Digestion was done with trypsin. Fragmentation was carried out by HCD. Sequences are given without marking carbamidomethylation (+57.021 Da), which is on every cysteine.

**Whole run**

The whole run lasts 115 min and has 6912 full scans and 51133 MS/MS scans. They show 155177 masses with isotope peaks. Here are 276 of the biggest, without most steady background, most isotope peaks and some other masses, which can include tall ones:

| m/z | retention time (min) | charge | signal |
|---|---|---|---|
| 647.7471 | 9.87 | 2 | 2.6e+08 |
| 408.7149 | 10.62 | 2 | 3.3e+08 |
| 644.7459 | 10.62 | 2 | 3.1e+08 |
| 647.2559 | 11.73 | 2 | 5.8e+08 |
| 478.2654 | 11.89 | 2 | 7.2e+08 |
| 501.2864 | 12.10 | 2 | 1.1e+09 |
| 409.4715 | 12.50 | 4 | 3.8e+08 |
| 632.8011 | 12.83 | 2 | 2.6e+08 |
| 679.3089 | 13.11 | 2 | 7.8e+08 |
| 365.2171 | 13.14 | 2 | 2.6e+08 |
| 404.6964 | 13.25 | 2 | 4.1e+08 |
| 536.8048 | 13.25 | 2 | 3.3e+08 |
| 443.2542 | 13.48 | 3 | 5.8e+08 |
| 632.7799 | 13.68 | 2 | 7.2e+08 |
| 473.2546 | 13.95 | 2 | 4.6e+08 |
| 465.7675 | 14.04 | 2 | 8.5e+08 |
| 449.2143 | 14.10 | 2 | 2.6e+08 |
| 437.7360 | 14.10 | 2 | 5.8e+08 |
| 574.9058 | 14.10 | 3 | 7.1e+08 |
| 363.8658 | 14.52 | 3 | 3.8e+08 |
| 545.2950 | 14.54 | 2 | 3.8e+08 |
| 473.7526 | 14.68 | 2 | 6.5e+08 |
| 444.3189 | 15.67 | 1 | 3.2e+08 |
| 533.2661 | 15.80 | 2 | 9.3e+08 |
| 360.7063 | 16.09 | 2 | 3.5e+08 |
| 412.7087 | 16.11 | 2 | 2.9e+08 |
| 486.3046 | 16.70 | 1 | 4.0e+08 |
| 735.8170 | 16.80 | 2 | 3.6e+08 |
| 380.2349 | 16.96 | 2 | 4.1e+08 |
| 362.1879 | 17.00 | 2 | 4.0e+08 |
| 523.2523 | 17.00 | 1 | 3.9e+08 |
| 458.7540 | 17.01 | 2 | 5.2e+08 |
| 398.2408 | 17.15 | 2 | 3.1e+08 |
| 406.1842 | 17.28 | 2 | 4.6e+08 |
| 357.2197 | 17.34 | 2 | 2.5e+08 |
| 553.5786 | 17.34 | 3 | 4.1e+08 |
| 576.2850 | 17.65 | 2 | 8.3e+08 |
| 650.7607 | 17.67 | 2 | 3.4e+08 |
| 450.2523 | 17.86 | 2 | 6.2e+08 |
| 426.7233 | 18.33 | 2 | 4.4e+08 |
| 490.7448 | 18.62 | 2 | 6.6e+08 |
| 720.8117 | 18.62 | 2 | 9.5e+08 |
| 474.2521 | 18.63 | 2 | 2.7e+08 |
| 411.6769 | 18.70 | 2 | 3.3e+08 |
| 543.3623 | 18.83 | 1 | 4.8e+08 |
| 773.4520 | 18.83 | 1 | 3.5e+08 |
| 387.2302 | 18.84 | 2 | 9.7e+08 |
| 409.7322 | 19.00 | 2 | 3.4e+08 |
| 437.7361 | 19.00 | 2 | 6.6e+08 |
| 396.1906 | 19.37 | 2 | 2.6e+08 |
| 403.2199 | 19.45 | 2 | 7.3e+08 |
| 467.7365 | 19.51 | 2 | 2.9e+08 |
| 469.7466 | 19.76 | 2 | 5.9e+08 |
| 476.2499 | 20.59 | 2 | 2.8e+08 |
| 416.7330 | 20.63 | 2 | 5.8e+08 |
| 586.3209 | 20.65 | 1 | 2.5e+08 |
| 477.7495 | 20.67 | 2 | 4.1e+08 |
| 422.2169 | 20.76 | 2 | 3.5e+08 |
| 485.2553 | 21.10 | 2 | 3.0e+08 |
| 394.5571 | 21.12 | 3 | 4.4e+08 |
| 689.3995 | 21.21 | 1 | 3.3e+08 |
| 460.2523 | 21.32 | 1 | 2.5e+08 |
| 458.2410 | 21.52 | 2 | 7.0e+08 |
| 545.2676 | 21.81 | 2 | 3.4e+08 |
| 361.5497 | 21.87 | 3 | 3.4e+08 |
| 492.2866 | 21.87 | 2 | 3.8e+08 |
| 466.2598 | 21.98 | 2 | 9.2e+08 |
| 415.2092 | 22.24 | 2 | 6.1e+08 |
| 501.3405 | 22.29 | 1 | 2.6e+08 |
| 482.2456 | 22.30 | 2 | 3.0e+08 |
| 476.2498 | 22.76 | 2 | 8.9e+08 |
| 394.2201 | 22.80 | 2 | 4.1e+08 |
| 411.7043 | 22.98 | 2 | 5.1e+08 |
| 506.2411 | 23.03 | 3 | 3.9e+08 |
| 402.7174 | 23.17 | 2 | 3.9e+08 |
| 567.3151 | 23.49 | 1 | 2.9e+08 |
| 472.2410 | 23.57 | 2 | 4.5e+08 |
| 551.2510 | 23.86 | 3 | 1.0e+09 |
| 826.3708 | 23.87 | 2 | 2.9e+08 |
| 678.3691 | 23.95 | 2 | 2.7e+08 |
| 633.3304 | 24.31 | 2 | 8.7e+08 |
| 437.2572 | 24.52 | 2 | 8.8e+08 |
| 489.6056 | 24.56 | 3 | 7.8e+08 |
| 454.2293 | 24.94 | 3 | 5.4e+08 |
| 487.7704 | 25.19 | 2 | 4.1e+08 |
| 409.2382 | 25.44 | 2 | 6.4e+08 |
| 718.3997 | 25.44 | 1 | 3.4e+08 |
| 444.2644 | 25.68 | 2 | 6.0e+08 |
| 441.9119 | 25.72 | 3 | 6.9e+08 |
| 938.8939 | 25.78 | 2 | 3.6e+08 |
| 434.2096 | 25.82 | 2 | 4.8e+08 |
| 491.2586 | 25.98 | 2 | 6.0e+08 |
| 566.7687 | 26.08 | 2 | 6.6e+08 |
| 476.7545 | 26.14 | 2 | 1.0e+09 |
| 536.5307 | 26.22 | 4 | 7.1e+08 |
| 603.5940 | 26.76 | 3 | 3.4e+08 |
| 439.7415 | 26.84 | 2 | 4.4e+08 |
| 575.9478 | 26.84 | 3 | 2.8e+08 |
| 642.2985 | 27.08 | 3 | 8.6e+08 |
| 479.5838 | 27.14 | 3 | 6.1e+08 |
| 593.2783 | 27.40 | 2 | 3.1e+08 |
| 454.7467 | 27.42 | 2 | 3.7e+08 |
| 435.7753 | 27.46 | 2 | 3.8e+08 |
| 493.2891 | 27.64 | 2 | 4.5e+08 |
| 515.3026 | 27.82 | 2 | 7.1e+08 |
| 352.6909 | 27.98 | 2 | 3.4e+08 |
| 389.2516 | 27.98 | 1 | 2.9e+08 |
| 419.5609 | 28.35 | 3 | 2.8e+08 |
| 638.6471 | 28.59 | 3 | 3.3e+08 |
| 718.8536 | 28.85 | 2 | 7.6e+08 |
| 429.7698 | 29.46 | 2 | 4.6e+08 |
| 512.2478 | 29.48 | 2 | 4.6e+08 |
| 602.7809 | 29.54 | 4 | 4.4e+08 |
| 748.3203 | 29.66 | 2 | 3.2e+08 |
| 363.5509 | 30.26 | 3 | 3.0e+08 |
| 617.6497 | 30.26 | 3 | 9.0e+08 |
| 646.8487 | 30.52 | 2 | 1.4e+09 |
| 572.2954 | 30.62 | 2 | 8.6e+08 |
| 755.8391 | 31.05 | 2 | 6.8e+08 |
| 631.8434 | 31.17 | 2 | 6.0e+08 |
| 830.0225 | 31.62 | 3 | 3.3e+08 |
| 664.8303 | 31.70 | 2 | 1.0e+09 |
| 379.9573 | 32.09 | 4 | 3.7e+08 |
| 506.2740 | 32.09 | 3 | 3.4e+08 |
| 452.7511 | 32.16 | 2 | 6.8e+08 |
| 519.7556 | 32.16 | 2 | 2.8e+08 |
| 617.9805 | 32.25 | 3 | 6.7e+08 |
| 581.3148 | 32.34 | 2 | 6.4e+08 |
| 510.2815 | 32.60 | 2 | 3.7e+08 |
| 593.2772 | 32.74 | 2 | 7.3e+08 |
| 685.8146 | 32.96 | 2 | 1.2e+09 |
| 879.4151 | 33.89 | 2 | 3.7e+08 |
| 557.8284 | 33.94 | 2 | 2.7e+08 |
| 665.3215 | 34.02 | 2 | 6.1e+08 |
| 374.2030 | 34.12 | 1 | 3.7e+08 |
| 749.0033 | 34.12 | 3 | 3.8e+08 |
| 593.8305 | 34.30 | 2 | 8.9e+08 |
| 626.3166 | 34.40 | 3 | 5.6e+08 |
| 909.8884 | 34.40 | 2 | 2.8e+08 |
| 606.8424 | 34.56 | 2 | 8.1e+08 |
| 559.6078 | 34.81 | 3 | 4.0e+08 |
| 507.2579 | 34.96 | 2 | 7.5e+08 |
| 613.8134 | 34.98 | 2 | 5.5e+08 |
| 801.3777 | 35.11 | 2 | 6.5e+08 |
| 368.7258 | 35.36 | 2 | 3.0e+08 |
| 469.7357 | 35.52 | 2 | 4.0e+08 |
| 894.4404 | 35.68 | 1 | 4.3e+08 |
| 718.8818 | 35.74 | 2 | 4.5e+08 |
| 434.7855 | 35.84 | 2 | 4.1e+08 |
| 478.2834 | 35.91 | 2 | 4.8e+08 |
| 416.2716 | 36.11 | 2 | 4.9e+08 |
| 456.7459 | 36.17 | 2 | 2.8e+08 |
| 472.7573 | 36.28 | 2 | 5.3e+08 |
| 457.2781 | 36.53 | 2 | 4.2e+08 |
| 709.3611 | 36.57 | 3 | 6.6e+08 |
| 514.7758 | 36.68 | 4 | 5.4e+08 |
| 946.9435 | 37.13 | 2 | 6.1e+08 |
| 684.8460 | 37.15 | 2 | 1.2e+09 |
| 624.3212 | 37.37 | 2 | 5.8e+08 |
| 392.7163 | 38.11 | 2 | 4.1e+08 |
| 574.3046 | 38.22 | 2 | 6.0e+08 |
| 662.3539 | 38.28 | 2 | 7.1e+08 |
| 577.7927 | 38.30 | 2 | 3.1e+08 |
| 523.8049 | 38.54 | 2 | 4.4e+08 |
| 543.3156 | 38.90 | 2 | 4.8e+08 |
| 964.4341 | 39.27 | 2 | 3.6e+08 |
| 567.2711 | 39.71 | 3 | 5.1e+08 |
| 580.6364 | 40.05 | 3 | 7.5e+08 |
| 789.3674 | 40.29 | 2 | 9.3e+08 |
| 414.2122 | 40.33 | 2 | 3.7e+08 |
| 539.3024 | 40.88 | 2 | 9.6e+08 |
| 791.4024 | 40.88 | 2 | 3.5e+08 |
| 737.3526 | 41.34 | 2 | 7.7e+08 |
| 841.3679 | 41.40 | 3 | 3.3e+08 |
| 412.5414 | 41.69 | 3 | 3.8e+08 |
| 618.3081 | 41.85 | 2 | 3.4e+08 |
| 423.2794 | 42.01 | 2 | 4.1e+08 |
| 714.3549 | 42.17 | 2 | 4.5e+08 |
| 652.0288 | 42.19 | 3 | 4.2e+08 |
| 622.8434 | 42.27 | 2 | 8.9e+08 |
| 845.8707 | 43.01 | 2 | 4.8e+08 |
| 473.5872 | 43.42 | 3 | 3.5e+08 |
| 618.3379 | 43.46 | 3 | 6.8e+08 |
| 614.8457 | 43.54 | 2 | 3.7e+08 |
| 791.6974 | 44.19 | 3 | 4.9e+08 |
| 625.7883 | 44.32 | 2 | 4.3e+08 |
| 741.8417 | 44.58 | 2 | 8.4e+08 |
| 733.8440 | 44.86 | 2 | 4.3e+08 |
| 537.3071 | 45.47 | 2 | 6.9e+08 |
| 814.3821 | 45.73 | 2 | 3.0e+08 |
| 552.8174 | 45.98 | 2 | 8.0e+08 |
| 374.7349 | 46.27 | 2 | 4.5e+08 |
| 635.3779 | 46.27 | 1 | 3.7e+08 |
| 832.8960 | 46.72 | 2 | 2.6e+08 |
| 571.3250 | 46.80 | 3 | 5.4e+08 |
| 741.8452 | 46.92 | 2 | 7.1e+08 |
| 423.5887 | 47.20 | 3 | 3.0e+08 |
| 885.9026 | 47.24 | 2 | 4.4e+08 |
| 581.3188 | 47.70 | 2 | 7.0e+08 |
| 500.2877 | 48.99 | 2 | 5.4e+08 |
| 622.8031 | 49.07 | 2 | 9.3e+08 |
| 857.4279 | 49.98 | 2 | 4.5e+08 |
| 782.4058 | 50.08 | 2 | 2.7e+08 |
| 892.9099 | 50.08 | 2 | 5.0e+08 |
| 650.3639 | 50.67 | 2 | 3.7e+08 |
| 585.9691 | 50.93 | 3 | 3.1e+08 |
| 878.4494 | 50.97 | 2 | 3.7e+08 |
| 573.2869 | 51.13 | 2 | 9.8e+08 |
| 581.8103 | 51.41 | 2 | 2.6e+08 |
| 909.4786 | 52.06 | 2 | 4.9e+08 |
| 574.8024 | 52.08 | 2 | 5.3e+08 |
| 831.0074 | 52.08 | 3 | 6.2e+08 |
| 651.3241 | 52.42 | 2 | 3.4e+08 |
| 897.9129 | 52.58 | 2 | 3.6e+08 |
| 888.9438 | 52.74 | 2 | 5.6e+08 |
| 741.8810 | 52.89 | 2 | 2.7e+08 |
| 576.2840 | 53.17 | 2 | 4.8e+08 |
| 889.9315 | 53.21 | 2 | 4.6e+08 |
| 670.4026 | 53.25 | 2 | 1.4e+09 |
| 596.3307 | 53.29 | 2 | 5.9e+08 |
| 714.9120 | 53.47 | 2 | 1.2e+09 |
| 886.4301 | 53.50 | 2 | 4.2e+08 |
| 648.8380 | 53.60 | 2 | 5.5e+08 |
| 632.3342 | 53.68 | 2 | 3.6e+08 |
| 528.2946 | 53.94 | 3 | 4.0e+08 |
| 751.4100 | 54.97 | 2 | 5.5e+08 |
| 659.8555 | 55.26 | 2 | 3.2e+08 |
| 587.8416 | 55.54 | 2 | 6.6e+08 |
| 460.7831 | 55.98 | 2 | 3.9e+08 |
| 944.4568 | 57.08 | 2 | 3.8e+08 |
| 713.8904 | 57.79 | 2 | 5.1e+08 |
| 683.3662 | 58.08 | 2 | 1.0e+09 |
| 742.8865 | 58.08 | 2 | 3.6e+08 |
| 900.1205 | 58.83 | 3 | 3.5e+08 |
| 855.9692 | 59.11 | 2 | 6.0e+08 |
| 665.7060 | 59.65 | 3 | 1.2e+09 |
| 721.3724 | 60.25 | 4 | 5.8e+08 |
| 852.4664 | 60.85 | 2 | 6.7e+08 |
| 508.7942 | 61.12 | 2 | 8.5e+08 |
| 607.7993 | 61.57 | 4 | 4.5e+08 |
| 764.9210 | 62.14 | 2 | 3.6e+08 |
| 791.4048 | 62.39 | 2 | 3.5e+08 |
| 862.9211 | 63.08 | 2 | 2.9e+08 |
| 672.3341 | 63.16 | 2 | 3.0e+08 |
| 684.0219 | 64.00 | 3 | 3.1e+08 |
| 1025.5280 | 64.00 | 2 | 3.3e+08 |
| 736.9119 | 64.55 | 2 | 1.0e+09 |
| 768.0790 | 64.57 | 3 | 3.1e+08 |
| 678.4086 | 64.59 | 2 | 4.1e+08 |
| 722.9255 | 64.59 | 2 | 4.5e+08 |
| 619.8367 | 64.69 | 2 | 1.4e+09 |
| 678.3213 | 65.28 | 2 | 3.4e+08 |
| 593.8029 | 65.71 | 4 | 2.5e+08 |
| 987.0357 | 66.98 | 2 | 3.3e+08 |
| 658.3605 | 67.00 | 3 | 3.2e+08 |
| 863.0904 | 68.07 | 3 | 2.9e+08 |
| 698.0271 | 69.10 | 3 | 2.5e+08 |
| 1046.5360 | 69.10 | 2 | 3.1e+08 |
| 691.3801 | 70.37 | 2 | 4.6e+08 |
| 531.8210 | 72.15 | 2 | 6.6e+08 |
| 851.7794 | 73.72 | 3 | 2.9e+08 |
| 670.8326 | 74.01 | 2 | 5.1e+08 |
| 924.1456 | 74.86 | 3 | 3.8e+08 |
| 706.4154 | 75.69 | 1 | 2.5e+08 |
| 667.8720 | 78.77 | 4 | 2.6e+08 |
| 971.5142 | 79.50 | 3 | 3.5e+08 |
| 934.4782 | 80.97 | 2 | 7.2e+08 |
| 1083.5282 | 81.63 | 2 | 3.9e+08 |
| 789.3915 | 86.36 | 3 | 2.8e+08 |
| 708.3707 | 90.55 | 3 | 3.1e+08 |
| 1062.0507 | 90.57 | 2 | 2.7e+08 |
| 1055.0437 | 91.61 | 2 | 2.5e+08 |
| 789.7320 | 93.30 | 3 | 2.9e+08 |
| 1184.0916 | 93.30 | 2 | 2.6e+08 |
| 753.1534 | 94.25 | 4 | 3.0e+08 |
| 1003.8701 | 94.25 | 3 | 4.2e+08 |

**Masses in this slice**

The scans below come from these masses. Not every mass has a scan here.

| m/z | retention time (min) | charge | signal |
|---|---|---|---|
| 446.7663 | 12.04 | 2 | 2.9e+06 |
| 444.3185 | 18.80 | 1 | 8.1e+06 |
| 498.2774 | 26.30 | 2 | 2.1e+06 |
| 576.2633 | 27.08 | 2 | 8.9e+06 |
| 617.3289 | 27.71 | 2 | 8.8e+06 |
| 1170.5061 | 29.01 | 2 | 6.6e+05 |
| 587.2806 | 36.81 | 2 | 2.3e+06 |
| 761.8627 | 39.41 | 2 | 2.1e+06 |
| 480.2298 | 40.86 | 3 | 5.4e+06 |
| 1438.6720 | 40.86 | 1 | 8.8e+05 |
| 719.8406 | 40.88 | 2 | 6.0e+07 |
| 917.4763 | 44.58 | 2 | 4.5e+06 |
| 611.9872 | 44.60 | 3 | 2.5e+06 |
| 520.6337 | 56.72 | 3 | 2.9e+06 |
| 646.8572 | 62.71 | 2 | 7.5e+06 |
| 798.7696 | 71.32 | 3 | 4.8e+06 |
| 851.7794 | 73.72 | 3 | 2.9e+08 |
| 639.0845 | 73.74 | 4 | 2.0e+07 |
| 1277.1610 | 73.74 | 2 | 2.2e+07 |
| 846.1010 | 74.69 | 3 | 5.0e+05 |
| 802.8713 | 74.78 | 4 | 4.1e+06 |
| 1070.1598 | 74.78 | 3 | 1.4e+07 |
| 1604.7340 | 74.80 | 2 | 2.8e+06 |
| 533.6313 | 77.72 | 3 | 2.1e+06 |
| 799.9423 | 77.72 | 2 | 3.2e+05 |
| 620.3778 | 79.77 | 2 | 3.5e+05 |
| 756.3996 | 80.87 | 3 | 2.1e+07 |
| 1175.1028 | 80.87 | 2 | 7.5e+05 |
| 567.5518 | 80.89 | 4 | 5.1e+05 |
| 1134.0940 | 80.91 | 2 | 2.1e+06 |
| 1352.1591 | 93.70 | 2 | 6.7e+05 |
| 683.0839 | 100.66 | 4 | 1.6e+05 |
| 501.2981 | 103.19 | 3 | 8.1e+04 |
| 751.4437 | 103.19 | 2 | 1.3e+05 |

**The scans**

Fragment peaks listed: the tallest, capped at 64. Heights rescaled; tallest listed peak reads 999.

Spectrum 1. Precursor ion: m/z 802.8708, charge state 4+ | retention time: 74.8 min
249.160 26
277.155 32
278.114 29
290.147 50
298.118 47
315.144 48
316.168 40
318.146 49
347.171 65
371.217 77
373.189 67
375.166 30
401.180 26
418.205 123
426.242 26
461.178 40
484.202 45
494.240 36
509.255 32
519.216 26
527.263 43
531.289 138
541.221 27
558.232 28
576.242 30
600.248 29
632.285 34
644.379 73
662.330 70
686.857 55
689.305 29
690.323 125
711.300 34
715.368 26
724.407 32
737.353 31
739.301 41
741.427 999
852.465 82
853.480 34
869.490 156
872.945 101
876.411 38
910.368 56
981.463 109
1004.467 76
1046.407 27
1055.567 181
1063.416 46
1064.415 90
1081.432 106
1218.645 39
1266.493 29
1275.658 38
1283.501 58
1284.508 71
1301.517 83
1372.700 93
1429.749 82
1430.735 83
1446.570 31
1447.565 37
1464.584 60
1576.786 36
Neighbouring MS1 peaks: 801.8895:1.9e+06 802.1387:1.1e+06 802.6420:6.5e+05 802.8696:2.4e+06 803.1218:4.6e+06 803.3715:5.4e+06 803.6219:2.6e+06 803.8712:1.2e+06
Leading candidate: PSYGGGGYGNGGGYGYPAFGPGYWQPLIQDR
Posterior probability: 99%
Peaks accounted for: 290.147 y2; 418.205 y3; 531.289 y4; 644.379 y5; 741.427 y6; 371.217 y6++; 869.490 y7; 1055.567 y8; 1218.645 y9; 1275.658 y10; 1372.700 y11; 686.857 y11++; 715.368 y12++; 1576.786 y13; 872.945 y15++; 519.216 b6; 576.242 b7; 739.301 b8; 910.368 b10; 1081.432 b13; 1301.517 b15; 1464.584 b16; 401.180 y3-NH3; 724.407 y6-NH3; 852.465 y7-NH3; 426.242 y7-H2O++; 558.232 b7-H2O; 1063.416 b13-H2O; 1064.415 b13-NH3; 1283.501 b15-H2O; 1284.508 b15-NH3; 1446.570 b16-H2O; 1447.565 b16-NH3; 278.114 YGG internal; 315.144 WQ internal; 316.168 PAF internal; 318.146 GYP internal; 373.189 PAFG internal; 375.166 GPGY internal; 527.263 PAFGPG internal; 632.285 PGYWQ internal

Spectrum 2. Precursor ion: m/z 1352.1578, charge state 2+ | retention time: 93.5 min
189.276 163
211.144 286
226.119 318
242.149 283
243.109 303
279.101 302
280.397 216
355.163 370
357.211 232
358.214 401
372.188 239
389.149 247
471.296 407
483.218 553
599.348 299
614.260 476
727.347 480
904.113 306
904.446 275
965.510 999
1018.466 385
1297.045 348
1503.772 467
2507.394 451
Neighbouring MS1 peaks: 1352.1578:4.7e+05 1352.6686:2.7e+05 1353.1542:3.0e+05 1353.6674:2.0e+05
Leading candidate: unidentified

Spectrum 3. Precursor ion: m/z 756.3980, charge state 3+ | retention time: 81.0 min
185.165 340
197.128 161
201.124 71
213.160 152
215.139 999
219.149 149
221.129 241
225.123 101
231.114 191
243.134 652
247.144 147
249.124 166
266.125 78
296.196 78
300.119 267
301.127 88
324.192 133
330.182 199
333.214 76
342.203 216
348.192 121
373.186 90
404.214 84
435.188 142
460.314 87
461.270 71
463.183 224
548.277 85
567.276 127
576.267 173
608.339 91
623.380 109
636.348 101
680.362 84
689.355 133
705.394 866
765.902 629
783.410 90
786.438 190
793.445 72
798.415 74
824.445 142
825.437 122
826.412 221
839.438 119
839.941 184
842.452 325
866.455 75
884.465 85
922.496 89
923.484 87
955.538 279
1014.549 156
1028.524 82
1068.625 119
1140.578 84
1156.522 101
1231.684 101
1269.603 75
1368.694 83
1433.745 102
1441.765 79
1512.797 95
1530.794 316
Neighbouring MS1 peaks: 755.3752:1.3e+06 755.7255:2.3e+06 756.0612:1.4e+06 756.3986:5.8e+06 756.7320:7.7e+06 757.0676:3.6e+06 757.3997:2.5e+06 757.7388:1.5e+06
Leading candidate: EIVFTFPSDYILHPFQSVK
Posterior probability: 99%
Peaks accounted for: 333.214 y3; 461.270 y4; 608.339 y5; 705.394 y6; 842.452 y7; 955.538 y8; 1068.625 y9; 1231.684 y10; 1433.745 y12; 1530.794 y13; 765.902 y13++; 839.438 y14++; 243.134 b2; 342.203 b3; 824.445 y7-H2O; 1512.797 y13-H2O; 225.123 b2-H2O; 324.192 b3-H2O; 215.139 a2; 219.149 VF-CO internal; 221.129 FT-CO internal; 231.114 FT-H2O internal; 247.144 VF internal; 249.124 FT internal; 300.119 PSD internal; 330.182 VFT-H2O internal; 348.192 VFT internal; 373.186 PFQ internal; 463.183 PSDY internal; 576.267 PSDYI internal; 689.355 PSDYIL internal; 839.941 y14++ isotope
Looks chimeric with: IVELYHAGEAGLDLYYSLLK (3+, m/z 756.41): 213.160 b2; 460.314 y4; 623.380 y5; 786.438 y6; 1014.549 y8; 1441.765 y13

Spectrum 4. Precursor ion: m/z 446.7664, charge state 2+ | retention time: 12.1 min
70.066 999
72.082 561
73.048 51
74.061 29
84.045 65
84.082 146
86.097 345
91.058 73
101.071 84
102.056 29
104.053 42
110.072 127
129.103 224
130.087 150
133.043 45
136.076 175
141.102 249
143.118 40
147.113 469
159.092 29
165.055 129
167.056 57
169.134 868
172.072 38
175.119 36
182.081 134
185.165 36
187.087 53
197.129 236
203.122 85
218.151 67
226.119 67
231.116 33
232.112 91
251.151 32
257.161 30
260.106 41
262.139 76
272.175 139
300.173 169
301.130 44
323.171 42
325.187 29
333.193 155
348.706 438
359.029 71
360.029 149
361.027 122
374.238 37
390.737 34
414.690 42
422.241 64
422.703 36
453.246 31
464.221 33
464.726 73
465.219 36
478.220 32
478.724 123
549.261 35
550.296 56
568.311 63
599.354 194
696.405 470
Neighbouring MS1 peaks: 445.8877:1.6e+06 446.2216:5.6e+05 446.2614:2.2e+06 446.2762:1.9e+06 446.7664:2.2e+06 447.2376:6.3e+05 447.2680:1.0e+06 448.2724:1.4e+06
Leading candidate: PVPPQVQK
Posterior probability: 90%
Peaks accounted for: 147.113 y1; 374.238 y3; 599.354 y5; 696.405 y6; 348.706 y6++; 197.129 b2; 129.103 y1-H2O; 130.087 y1-NH3; 257.161 y2-H2O; 169.134 a2; 226.119 PQ internal; 323.171 PPQ internal; 325.187 PQV internal; 422.241 VPPQ internal; 453.246 PQVQ internal; 550.296 PPQVQ internal; 70.066 imm. P; 72.082 imm. V; 84.045 imm. Q-NH3; 84.082 imm. K-NH3; 101.071 imm. Q

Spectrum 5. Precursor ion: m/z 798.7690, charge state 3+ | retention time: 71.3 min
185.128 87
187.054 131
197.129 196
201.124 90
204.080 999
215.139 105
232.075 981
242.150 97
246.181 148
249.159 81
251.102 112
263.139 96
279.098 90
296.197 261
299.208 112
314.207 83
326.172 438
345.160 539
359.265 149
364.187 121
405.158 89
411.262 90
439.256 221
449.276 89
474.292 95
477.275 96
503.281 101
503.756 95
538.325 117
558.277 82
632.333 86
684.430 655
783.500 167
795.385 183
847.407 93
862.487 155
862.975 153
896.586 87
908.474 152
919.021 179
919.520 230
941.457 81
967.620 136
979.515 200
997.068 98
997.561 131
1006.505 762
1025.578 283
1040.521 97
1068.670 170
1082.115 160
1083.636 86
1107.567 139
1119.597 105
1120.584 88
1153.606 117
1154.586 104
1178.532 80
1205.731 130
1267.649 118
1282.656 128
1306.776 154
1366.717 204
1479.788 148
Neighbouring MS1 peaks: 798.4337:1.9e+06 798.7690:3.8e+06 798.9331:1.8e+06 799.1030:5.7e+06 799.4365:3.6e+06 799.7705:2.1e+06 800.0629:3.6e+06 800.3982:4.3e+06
Leading candidate: CALGGVLSCGITHTAIVPLDLVK
Posterior probability: 99%
Peaks accounted for: 246.181 y2; 359.265 y3; 474.292 y4; 684.430 y6; 783.500 y7; 896.586 y8; 967.620 y9; 1068.670 y10; 1205.731 y11; 1306.776 y12; 919.021 y17++; 997.068 y19++; 1025.578 y20++; 1082.115 y21++; 232.075 b2; 345.160 b3; 558.277 b6; 204.080 a2; 185.128 AL internal; 197.129 VP internal; 201.124 LS internal; 215.139 IT internal; 242.150 ALG internal; 326.172 PLD internal; 439.256 PLDL internal; 538.325 PLDLV internal; 919.520 y17++ isotope

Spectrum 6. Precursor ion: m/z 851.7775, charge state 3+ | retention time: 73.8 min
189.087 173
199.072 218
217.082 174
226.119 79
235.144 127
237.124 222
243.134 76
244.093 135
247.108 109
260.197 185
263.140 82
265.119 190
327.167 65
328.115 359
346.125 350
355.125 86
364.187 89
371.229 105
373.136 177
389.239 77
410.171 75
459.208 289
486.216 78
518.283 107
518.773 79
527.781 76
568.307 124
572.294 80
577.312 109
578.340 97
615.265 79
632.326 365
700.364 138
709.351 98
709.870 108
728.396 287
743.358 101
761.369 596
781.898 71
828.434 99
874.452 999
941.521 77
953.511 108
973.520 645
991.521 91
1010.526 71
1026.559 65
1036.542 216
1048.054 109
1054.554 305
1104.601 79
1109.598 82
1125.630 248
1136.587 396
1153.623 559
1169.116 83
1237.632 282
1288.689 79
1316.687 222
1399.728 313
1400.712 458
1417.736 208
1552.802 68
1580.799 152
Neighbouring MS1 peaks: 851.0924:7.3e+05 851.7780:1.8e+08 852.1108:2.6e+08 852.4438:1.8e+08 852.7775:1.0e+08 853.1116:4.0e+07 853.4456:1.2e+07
Leading candidate: DTELIRPQTVYTYVLENEELK
Posterior probability: 99%
Peaks accounted for: 260.197 y2; 389.239 y3; 518.283 y4; 632.326 y5; 761.369 y6; 874.452 y7; 973.520 y8; 1136.587 y9; 1237.632 y10; 991.521 y16++; 1048.054 y17++; 1104.601 y18++; 1169.116 y19++; 217.082 b2; 346.125 b3; 459.208 b4; 572.294 b5; 728.396 b6; 953.511 b8; 1054.554 b9; 527.781 b9++; 1153.623 b10; 577.312 b10++; 1316.687 b11; 1417.736 b12; 1580.799 b13; 371.229 y3-H2O; 743.358 y6-H2O; 199.072 b2-H2O; 328.115 b3-H2O; 1036.542 b9-H2O; 518.773 b9-H2O++; 568.307 b10-H2O++; 1399.728 b12-H2O; 700.364 b12-H2O++; 781.898 b13-H2O++; 189.087 a2; 1026.559 a9; 1125.630 a10; 1288.689 a11; 1552.802 a13; 226.119 PQ internal; 235.144 VY-CO internal; 237.124 YT-CO internal; 243.134 EL internal; 244.093 EN internal; 247.108 YT-H2O internal; 263.140 VY internal; 265.119 YT internal; 327.167 PQT internal; 355.125 ENE-H2O internal; 364.187 TVY internal; 373.136 ENE internal; 486.216 LENE internal

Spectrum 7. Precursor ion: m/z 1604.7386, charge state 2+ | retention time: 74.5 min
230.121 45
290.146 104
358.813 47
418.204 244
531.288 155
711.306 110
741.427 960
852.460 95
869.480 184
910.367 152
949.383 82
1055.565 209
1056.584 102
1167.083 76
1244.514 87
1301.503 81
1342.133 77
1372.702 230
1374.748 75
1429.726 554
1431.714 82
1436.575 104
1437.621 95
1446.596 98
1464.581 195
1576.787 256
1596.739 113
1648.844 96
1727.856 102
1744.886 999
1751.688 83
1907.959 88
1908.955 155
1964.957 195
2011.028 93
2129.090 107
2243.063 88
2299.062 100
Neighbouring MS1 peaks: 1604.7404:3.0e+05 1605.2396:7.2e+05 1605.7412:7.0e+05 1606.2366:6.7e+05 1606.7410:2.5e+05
The same neutral mass as scan 1, at another charge and at about the same time. The peaks in common include scan 1's y2, y3, y4, y6, y7, y8, y11 and y13.
Leading candidate: PSYGGGGYGNGGGYGYPAFGPGYWQPLIQDR
Posterior probability: 90%
Peaks accounted for: 290.146 y2; 418.204 y3; 531.288 y4; 741.427 y6; 869.480 y7; 1055.565 y8; 1372.702 y11; 1429.726 y12; 1576.787 y13; 1744.886 y15; 1907.959 y16; 1964.957 y17; 2299.062 y21; 910.367 b10; 1244.514 b14; 1301.503 b15; 1464.581 b16; 852.460 y7-NH3; 1727.856 y15-NH3; 949.383 b11-H2O; 1908.955 y16 isotope

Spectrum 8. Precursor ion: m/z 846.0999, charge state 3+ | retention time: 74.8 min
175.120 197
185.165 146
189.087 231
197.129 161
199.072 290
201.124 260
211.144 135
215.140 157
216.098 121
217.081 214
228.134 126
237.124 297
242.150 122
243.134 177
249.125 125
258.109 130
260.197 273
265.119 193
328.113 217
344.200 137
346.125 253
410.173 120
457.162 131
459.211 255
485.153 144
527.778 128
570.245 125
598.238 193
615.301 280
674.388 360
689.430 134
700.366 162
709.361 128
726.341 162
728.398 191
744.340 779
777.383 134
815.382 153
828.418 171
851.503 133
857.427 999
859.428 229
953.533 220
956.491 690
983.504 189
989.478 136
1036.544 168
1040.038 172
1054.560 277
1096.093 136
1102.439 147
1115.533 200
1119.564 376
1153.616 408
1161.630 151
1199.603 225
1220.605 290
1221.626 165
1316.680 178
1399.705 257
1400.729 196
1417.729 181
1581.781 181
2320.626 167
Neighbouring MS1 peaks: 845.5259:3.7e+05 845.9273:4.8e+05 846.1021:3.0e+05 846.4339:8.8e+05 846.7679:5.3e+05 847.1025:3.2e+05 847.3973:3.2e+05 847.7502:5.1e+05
Against scan 6, this peptide measures about 17.03 Da lighter. The peaks in common include that scan's b4, b6, b9, b9++, b10, b11, b12 and y2. Moved by the same mass: scan 6's y5 to 615.301, y6 to 744.340, y7 to 857.427, y8 to 956.491, y9 to 1119.564.
Leading candidate: DTELIRPQTVYTYVLEN[Ammonia-loss]EELK
Posterior probability: 70%
Peaks accounted for: 260.197 y2; 615.301 y5; 744.340 y6; 857.427 y7; 956.491 y8; 1119.564 y9; 1220.605 y10; 1096.093 y18++; 217.081 b2; 346.125 b3; 459.211 b4; 728.398 b6; 1054.560 b9; 527.778 b9++; 1153.616 b10; 1316.680 b11; 1417.729 b12; 709.361 b12++; 726.341 y6-H2O; 199.072 b2-H2O; 328.113 b3-H2O; 1036.544 b9-H2O; 1399.705 b12-H2O; 1400.729 b12-NH3; 700.366 b12-H2O++; 189.087 a2; 201.124 TV internal; 215.140 EL-CO internal; 237.124 YT-CO internal; 243.134 EL internal; 265.119 YT internal; 485.153 EN[Ammonia-loss]EE internal

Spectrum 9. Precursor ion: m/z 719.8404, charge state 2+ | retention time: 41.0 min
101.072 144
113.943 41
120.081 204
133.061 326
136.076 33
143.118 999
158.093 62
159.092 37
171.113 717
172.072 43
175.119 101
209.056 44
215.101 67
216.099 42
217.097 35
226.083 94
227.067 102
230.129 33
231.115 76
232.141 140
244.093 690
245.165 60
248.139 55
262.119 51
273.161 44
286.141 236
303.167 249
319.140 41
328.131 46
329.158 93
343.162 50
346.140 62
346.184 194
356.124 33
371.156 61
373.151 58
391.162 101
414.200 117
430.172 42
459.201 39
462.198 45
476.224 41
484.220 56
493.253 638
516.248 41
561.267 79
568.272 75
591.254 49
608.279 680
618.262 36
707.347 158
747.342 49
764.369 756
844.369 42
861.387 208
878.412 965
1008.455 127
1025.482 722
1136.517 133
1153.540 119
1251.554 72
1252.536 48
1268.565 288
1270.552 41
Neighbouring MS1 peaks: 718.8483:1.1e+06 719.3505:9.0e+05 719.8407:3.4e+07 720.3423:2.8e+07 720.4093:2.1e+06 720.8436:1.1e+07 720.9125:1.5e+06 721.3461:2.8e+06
Leading candidate: AVDQFNGVDFNGR
Posterior probability: 99%
Peaks accounted for: 175.119 y1; 232.141 y2; 346.184 y3; 493.253 y4; 608.279 y5; 707.347 y6; 764.369 y7; 878.412 y8; 1025.482 y9; 1153.540 y10; 1268.565 y11; 171.113 b2; 286.141 b3; 414.200 b4; 561.267 b5; 158.093 y1-NH3; 329.158 y3-NH3; 476.224 y4-NH3; 591.254 y5-NH3; 747.342 y7-NH3; 861.387 y8-NH3; 1008.455 y9-NH3; 1136.517 y10-NH3; 568.272 y10-H2O++; 143.118 a2; 172.072 NG internal; 215.101 VD internal; 216.099 DQ-CO internal; 244.093 DQ internal; 262.119 FN internal; 319.140 FNG internal; 343.162 VDQ internal; 391.162 DQF internal; 101.072 imm. Q; 120.081 imm. F

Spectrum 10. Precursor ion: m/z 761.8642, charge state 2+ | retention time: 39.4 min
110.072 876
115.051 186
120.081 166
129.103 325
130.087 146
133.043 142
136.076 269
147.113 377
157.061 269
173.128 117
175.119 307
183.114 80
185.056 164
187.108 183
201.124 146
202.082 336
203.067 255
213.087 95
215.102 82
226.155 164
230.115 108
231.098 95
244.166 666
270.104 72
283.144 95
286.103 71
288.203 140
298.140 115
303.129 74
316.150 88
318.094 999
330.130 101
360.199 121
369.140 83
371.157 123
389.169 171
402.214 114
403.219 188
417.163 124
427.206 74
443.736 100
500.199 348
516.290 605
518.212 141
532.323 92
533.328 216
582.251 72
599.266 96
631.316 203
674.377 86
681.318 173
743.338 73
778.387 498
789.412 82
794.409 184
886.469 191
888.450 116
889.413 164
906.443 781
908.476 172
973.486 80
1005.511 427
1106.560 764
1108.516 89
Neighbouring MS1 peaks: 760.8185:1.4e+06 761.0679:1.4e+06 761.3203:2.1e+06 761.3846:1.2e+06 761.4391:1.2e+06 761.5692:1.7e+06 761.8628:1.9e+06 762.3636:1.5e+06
Leading candidate: SDDVTVQFDGVNAR
Posterior probability: 99%
Peaks accounted for: 175.119 y1; 360.199 y3; 516.290 y5; 631.316 y6; 778.387 y7; 906.443 y8; 1005.511 y9; 1106.560 y10; 203.067 b2; 318.094 b3; 417.163 b4; 518.212 b5; 889.413 y8-NH3; 185.056 b2-H2O; 500.199 b5-H2O; 599.266 b6-H2O; 389.169 a4; 173.128 VT-CO internal; 183.114 VT-H2O internal; 187.108 DV-CO internal; 201.124 VT internal; 215.102 DV internal; 298.140 DVT-H2O internal; 316.150 DVT internal; 330.130 DDV internal; 120.081 imm. F

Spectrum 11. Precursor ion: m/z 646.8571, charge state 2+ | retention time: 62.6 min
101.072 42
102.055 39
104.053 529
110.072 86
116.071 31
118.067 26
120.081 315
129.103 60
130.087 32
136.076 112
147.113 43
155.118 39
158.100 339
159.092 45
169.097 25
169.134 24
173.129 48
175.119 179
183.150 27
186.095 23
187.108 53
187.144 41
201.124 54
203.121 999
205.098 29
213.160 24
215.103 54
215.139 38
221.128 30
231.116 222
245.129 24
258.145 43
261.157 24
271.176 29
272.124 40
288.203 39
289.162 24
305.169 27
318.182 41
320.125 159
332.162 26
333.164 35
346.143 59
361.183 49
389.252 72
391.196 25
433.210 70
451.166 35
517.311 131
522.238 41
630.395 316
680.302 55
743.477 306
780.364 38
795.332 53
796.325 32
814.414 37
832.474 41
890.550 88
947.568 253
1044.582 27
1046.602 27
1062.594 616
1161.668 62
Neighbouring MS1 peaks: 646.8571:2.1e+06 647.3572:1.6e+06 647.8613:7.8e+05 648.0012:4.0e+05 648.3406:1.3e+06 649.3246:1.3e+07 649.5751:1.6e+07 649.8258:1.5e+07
Leading candidate: MVDGFILQTLR
Posterior probability: 99%
Peaks accounted for: 175.119 y1; 288.203 y2; 389.252 y3; 517.311 y4; 630.395 y5; 743.477 y6; 890.550 y7; 947.568 y8; 1062.594 y9; 1161.668 y10; 231.116 b2; 346.143 b3; 271.176 y2-NH3; 1044.582 y9-H2O; 203.121 a2; 187.108 VD-CO internal; 187.144 TL-CO internal; 205.098 GF internal; 215.103 VD internal; 215.139 TL internal; 272.124 VDG internal; 318.182 GFI internal; 320.125 DGF internal; 433.210 DGFI internal; 101.072 imm. Q; 104.053 imm. M; 120.081 imm. F

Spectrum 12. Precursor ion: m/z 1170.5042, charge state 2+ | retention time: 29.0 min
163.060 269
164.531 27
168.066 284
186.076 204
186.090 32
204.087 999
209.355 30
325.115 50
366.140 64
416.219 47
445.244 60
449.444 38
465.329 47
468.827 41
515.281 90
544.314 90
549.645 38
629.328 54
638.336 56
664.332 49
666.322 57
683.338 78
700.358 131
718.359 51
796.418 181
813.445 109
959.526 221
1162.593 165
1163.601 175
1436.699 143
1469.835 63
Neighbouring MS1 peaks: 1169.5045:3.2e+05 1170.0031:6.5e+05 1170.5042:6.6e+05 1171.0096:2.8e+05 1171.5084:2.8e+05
Leading candidate: N[Glycan:HexNAc2Hex6]STIVNALQ as its M+2 isotope
Posterior probability: 90%
Peaks accounted for: 445.244 y4; 544.314 y5; 416.219 b4; 515.281 b5; 629.328 b6; 700.358 b7; 813.445 b8; 683.338 b7-NH3; 796.418 b8-NH3; 168.066 HexNAc-2H2O oxonium; 186.076 HexNAc-H2O oxonium; 204.087 HexNAc oxonium; 366.140 HexHexNAc oxonium; 959.526 Y0; 1162.593 Y1; 186.090 NA internal; 1163.601 Y1 isotope

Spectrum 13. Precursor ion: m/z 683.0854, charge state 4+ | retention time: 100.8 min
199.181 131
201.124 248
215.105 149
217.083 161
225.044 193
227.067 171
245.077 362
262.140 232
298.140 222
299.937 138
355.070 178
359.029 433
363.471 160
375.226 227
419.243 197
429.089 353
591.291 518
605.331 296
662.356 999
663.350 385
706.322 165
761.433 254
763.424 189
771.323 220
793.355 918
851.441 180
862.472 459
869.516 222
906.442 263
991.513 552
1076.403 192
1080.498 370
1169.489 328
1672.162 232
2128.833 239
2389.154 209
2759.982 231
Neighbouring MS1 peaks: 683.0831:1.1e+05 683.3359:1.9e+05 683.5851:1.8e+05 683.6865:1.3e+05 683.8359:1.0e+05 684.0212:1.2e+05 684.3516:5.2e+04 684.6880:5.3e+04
Leading candidate: EDVDEESIHCGLQLIETVGVMLDK
Posterior probability: 90%
Peaks accounted for: 262.140 y2; 375.226 y3; 605.331 y5; 662.356 y6; 761.433 y7; 862.472 y8; 991.513 y9; 245.077 b2; 227.067 b2-H2O; 217.083 a2

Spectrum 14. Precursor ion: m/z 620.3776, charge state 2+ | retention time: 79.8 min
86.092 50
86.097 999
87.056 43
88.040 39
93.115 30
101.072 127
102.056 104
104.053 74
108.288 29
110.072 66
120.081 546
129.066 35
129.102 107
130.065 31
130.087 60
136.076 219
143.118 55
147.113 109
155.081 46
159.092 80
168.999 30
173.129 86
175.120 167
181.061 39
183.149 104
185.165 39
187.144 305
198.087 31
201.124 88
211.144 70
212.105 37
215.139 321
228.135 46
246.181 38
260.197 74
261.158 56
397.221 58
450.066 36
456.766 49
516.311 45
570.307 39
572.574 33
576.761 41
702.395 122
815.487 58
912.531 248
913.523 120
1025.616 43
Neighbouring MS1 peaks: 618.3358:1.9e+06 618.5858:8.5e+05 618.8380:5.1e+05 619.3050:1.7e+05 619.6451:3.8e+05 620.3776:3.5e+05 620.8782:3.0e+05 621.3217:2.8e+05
Leading candidate: TLLPLWLIDR
Posterior probability: 99%
Peaks accounted for: 175.120 y1; 516.311 y4; 702.395 y5; 815.487 y6; 912.531 y7; 456.766 y7++; 1025.616 y8; 215.139 b2; 187.144 a2; 183.149 LP-CO internal; 211.144 LP internal; 397.221 PLW internal; 86.097 imm. L/I; 88.040 imm. D; 159.092 imm. W

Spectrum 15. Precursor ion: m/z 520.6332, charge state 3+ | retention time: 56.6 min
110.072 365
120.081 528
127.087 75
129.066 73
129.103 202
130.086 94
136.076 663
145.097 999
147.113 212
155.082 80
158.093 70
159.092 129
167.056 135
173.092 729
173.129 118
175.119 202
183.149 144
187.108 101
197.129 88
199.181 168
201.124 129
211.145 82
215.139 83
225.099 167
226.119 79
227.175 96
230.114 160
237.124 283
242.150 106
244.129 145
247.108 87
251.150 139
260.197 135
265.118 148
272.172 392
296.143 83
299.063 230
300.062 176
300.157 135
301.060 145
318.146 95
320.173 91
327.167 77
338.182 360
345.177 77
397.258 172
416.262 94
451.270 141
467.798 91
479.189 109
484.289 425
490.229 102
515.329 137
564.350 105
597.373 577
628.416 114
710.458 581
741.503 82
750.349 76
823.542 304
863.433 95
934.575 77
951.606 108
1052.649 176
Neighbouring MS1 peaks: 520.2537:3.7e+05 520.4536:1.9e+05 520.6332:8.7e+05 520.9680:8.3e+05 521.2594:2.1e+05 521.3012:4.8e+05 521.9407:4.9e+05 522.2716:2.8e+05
Leading candidate: TAATYTQLIISHLK
Posterior probability: 99%
Peaks accounted for: 147.113 y1; 260.197 y2; 397.258 y3; 484.289 y4; 597.373 y5; 710.458 y6; 823.542 y7; 951.606 y8; 1052.649 y9; 173.092 b2; 244.129 b3; 345.177 b4; 129.103 y1-H2O; 130.086 y1-NH3; 934.575 y8-NH3; 155.082 b2-H2O; 226.119 b3-H2O; 327.167 b4-H2O; 490.229 b5-H2O; 145.097 a2; 173.129 IS-CO internal; 199.181 LI-CO internal; 201.124 IS internal; 225.099 SH internal; 227.175 LI internal; 230.114 TQ internal; 237.124 TY-CO internal; 242.150 QL internal; 247.108 TY-H2O internal; 251.150 HL internal; 265.118 TY internal; 320.173 ISH-H2O internal; 338.182 ISH internal; 451.270 IISH internal; 110.072 imm. H; 136.076 imm. Y

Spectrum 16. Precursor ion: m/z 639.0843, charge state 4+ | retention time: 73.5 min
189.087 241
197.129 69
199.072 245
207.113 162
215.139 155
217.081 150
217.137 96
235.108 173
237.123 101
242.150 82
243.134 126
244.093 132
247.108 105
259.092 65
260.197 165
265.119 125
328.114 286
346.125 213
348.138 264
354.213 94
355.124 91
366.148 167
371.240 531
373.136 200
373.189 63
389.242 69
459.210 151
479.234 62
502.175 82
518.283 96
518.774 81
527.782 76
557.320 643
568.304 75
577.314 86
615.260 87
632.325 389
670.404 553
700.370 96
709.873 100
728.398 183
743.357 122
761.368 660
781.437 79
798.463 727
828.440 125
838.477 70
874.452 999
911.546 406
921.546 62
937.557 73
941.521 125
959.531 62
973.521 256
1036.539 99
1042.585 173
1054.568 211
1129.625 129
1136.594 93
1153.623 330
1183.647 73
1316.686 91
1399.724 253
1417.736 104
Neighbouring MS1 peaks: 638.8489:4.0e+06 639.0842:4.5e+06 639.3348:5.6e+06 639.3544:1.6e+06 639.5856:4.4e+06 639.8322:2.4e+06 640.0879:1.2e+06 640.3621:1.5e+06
The same neutral mass as scan 6, in a different charge state and at about the same time. Recurring here: that scan's y2, y3, y4, y5, y6, y7, y8 and y9.
Leading candidate: DTELIRPQTVYTYVLENEELK
Posterior probability: 99%
Peaks accounted for: 260.197 y2; 389.242 y3; 518.283 y4; 632.325 y5; 761.368 y6; 874.452 y7; 973.521 y8; 1136.594 y9; 217.081 b2; 346.125 b3; 459.210 b4; 728.398 b6; 527.782 b9++; 1153.623 b10; 577.314 b10++; 1316.686 b11; 1417.736 b12; 743.357 y6-H2O; 199.072 b2-H2O; 328.114 b3-H2O; 1036.539 b9-H2O; 518.774 b9-H2O++; 568.304 b10-H2O++; 1399.724 b12-H2O; 700.370 b12-H2O++; 189.087 a2; 215.139 EL-CO internal; 237.123 YT-CO internal; 243.134 EL internal; 244.093 EN internal; 247.108 YT-H2O internal; 259.092 EE internal; 265.119 YT internal; 355.124 ENE-H2O internal; 373.136 ENE internal; 502.175 ENEE internal
Looks chimeric with: FSMLQIWPVR (2+, m/z 638.85): 235.108 b2; 366.148 b3; 371.240 y3; 479.234 b4; 557.320 y4; 670.404 y5; 798.463 y6; 911.546 y7; 1042.585 y8; 1129.625 y9

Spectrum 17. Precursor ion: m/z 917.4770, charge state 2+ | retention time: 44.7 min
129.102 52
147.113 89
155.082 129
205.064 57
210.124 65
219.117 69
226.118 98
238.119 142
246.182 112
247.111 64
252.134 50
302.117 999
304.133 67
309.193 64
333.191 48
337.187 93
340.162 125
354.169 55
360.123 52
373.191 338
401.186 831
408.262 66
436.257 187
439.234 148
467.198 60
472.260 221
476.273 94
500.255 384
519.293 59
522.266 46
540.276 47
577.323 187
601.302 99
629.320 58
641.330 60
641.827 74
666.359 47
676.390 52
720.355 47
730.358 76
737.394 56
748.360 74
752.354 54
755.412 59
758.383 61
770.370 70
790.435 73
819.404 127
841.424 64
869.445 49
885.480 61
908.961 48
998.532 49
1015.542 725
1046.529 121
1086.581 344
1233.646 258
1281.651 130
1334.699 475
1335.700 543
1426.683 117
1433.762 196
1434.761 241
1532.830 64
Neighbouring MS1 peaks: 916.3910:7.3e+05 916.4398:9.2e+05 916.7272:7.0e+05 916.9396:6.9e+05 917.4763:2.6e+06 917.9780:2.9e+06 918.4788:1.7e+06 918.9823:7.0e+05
Leading candidate: PGM[Oxidation]VVTFAPQNVTTEVK
Posterior probability: 90%
Peaks accounted for: 147.113 y1; 246.182 y2; 476.273 y4; 577.323 y5; 676.390 y6; 790.435 y7; 1015.542 y9; 1086.581 y10; 1233.646 y11; 1334.699 y12; 1433.762 y13; 1532.830 y14; 155.082 b2; 302.117 b3; 401.186 b4; 500.255 b5; 601.302 b6; 819.404 b8; 129.102 y1-H2O; 238.119 b3-CH4SO; 337.187 b4-CH4SO; 436.257 b5-CH4SO; 730.358 b7-H2O; 755.412 b8-CH4SO; 373.191 a4; 472.260 a5; 885.480 parent-CH4SO++; 908.961 parent-NH3++; 205.064 GM[Oxidation] internal; 219.117 M[Oxidation]V-CO internal; 226.118 PQ internal; 247.111 M[Oxidation]V internal; 304.133 GM[Oxidation]V internal; 340.162 PQN internal; 439.234 PQNV internal; 540.276 PQNVT internal; 641.330 PQNVTT internal; 1335.700 y12 isotope; 1434.761 y13 isotope

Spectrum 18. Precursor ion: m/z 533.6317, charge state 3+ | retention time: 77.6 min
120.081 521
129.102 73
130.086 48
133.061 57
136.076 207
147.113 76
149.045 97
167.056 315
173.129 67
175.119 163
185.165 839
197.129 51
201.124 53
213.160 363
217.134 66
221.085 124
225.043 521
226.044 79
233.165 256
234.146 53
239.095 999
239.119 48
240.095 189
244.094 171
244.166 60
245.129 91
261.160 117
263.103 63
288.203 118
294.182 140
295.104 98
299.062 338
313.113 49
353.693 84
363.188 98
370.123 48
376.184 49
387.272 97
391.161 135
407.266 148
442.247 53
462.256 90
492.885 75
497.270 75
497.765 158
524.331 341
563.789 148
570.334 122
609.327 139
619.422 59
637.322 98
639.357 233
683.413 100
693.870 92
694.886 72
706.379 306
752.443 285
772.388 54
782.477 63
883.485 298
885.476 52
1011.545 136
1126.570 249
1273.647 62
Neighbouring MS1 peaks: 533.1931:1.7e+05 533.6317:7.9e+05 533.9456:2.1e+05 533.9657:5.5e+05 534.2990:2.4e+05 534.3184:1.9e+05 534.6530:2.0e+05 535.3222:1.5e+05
Leading candidate: LVLFDQMLDHVLR
Posterior probability: 99%
Peaks accounted for: 175.119 y1; 288.203 y2; 387.272 y3; 524.331 y4; 639.357 y5; 752.443 y6; 883.485 y7; 442.247 y7++; 1011.545 y8; 1126.570 y9; 563.789 y9++; 1273.647 y10; 637.322 y10++; 693.870 y11++; 213.160 b2; 497.270 y8-H2O++; 497.765 y8-NH3++; 570.334 b5-H2O; 185.165 a2; 233.165 LF-CO internal; 244.094 DQ internal; 261.160 LF internal; 263.103 FD internal; 391.161 FDQ internal; 120.081 imm. F

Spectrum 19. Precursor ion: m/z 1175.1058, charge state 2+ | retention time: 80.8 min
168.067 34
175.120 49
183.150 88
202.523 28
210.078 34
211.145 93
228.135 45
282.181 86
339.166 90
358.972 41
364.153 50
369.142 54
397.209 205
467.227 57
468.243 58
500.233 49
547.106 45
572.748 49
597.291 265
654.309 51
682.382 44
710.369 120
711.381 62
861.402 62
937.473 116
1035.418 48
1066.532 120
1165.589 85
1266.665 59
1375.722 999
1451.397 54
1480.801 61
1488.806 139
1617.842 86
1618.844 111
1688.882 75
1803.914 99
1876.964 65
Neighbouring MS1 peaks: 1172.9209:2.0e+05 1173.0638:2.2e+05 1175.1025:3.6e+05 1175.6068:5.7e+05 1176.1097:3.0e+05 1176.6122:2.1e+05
Leading candidate: YTPLADAEIPLVEGLSNVYER
Posterior probability: 99%
Peaks accounted for: 175.120 y1; 467.227 y3; 937.473 y8; 1066.532 y9; 1165.589 y10; 1375.722 y12; 1488.806 y13; 1617.842 y14; 1688.882 y15; 1803.914 y16; 861.402 b8; 183.150 PL-CO internal; 211.145 PL internal; 282.181 PLA internal; 397.209 PLAD internal; 468.243 PLADA internal; 597.291 PLADAE internal; 1618.844 y14 isotope

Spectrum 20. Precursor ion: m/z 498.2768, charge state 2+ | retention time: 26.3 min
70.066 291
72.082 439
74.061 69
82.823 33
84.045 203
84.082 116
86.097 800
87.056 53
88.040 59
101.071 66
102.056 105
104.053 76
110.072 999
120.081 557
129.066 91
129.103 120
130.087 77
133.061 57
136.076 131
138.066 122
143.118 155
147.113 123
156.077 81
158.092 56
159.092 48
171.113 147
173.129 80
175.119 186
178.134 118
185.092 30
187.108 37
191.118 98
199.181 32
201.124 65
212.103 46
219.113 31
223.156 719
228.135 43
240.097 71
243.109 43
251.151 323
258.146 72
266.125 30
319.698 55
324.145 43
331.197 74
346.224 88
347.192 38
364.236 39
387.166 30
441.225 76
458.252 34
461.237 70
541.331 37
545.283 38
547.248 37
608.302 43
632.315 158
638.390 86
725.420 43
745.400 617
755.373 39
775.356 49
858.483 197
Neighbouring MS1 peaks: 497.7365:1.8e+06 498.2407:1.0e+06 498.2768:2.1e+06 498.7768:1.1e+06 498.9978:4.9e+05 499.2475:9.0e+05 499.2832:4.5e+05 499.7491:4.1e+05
Leading candidate: HIISSPWR
Posterior probability: 99%
Peaks accounted for: 175.119 y1; 458.252 y3; 545.283 y4; 632.315 y5; 745.400 y6; 858.483 y7; 251.151 b2; 364.236 b3; 158.092 y1-NH3; 441.225 y3-NH3; 346.224 b3-H2O; 223.156 a2; 173.129 IS-CO internal; 185.092 SP internal; 201.124 IS internal; 70.066 imm. P; 86.097 imm. L/I; 110.072 imm. H; 159.092 imm. W

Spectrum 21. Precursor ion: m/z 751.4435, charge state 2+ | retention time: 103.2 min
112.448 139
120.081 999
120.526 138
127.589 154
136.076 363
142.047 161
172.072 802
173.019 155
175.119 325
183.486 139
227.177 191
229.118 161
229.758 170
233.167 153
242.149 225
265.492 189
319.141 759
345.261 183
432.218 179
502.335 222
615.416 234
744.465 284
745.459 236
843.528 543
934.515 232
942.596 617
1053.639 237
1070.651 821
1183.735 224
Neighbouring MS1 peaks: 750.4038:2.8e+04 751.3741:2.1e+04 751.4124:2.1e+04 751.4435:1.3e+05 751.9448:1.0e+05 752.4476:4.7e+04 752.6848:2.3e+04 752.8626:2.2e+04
Leading candidate: GNFIQVVELLLTR
Posterior probability: 99%
Peaks accounted for: 175.119 y1; 502.335 y4; 615.416 y5; 744.465 y6; 843.528 y7; 942.596 y8; 1070.651 y9; 1183.735 y10; 172.072 b2; 319.141 b3; 432.218 b4; 1053.639 y9-NH3; 227.177 LL internal; 229.118 VE internal; 242.149 IQ internal; 120.081 imm. F

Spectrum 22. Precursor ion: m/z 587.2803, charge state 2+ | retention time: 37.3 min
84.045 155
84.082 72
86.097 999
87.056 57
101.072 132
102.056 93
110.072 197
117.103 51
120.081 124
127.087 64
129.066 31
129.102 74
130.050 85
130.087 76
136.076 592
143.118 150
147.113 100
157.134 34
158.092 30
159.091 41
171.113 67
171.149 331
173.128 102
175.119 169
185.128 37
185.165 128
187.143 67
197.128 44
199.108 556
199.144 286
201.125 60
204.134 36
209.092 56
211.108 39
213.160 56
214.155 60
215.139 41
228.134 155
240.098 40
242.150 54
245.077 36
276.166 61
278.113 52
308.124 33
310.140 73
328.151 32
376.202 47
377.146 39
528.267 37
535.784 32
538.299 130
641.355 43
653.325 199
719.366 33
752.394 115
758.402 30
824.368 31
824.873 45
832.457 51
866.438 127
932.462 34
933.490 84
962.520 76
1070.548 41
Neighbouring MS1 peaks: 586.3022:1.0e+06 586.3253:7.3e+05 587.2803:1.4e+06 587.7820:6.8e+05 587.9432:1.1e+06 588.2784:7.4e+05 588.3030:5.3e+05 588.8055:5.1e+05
Leading candidate: SGYNVDSYIR
Posterior probability: 99%
Peaks accounted for: 175.119 y1; 538.299 y4; 653.325 y5; 752.394 y6; 866.438 y7; 308.124 b3; 158.092 y1-NH3; 86.097 imm. L/I; 87.056 imm. N; 136.076 imm. Y

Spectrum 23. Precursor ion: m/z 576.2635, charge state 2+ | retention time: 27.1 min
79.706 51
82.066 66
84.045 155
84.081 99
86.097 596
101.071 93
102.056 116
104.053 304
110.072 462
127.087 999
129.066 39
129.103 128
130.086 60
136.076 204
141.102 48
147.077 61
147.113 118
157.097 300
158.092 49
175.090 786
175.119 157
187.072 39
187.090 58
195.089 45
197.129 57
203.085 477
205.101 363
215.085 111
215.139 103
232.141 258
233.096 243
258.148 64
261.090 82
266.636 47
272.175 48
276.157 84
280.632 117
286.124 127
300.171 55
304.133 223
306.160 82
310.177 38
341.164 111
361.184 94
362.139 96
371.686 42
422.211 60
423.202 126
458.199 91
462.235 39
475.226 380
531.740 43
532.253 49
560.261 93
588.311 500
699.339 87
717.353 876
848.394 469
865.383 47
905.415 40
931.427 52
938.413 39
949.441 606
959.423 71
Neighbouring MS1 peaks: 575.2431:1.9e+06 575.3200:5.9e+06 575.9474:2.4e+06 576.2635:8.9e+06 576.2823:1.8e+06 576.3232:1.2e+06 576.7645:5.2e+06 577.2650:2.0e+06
Leading candidate: AMTMEINEGR
Posterior probability: 99%
Peaks accounted for: 175.119 y1; 232.141 y2; 361.184 y3; 475.226 y4; 588.311 y5; 717.353 y6; 848.394 y7; 949.441 y8; 203.085 b2; 304.133 b3; 158.092 y1-NH3; 458.199 y4-NH3; 699.339 y6-H2O; 931.427 y8-H2O; 531.740 y9-H2O++; 286.124 b3-H2O; 175.090 a2; 187.072 EG internal; 205.101 MT-CO internal; 215.085 MT-H2O internal; 233.096 MT internal; 261.090 ME internal; 362.139 TME internal; 84.045 imm. E-H2O; 86.097 imm. L/I; 102.056 imm. E; 104.053 imm. M

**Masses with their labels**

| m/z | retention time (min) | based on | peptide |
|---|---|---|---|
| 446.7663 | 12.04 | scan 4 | PVPPQVQK |
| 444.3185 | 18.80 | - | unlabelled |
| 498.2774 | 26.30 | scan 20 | HIISSPWR |
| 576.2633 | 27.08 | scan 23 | AMTMEINEGR |
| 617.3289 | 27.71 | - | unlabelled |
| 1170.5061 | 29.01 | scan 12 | N[Glycan:HexNAc2Hex6]STIVNALQ as its M+2 isotope |
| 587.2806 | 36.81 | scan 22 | SGYNVDSYIR |
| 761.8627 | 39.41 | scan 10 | SDDVTVQFDGVNAR |
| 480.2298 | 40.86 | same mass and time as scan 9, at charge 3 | AVDQFNGVDFNGR |
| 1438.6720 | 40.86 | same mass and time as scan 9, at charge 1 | AVDQFNGVDFNGR |
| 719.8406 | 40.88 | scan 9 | AVDQFNGVDFNGR |
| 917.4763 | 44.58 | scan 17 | PGM[Oxidation]VVTFAPQNVTTEVK |
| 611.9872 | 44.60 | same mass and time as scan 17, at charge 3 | PGM[Oxidation]VVTFAPQNVTTEVK |
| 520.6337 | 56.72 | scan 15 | TAATYTQLIISHLK |
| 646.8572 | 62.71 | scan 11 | MVDGFILQTLR |
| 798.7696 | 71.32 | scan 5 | CALGGVLSCGITHTAIVPLDLVK |
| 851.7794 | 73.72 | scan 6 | DTELIRPQTVYTYVLENEELK |
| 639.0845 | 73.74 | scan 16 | DTELIRPQTVYTYVLENEELK |
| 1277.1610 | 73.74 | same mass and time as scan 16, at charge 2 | DTELIRPQTVYTYVLENEELK |
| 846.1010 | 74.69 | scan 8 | DTELIRPQTVYTYVLEN[Ammonia-loss]EELK (uncertain) |
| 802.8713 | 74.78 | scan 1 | PSYGGGGYGNGGGYGYPAFGPGYWQPLIQDR |
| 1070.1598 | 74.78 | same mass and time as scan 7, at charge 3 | PSYGGGGYGNGGGYGYPAFGPGYWQPLIQDR |
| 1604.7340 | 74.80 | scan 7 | PSYGGGGYGNGGGYGYPAFGPGYWQPLIQDR |
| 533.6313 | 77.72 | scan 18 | LVLFDQMLDHVLR |
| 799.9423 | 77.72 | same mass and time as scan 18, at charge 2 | LVLFDQMLDHVLR |
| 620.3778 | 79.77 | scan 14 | TLLPLWLIDR |
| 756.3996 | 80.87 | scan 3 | EIVFTFPSDYILHPFQSVK |
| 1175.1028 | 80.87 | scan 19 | YTPLADAEIPLVEGLSNVYER |
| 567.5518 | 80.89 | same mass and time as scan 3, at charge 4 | EIVFTFPSDYILHPFQSVK |
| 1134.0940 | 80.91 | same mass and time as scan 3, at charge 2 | EIVFTFPSDYILHPFQSVK |
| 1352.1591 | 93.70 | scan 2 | unlabelled |
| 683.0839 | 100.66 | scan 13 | EDVDEESIHCGLQLIETVGVMLDK |
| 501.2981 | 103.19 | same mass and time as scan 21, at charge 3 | GNFIQVVELLLTR |
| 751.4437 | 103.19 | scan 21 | GNFIQVVELLLTR |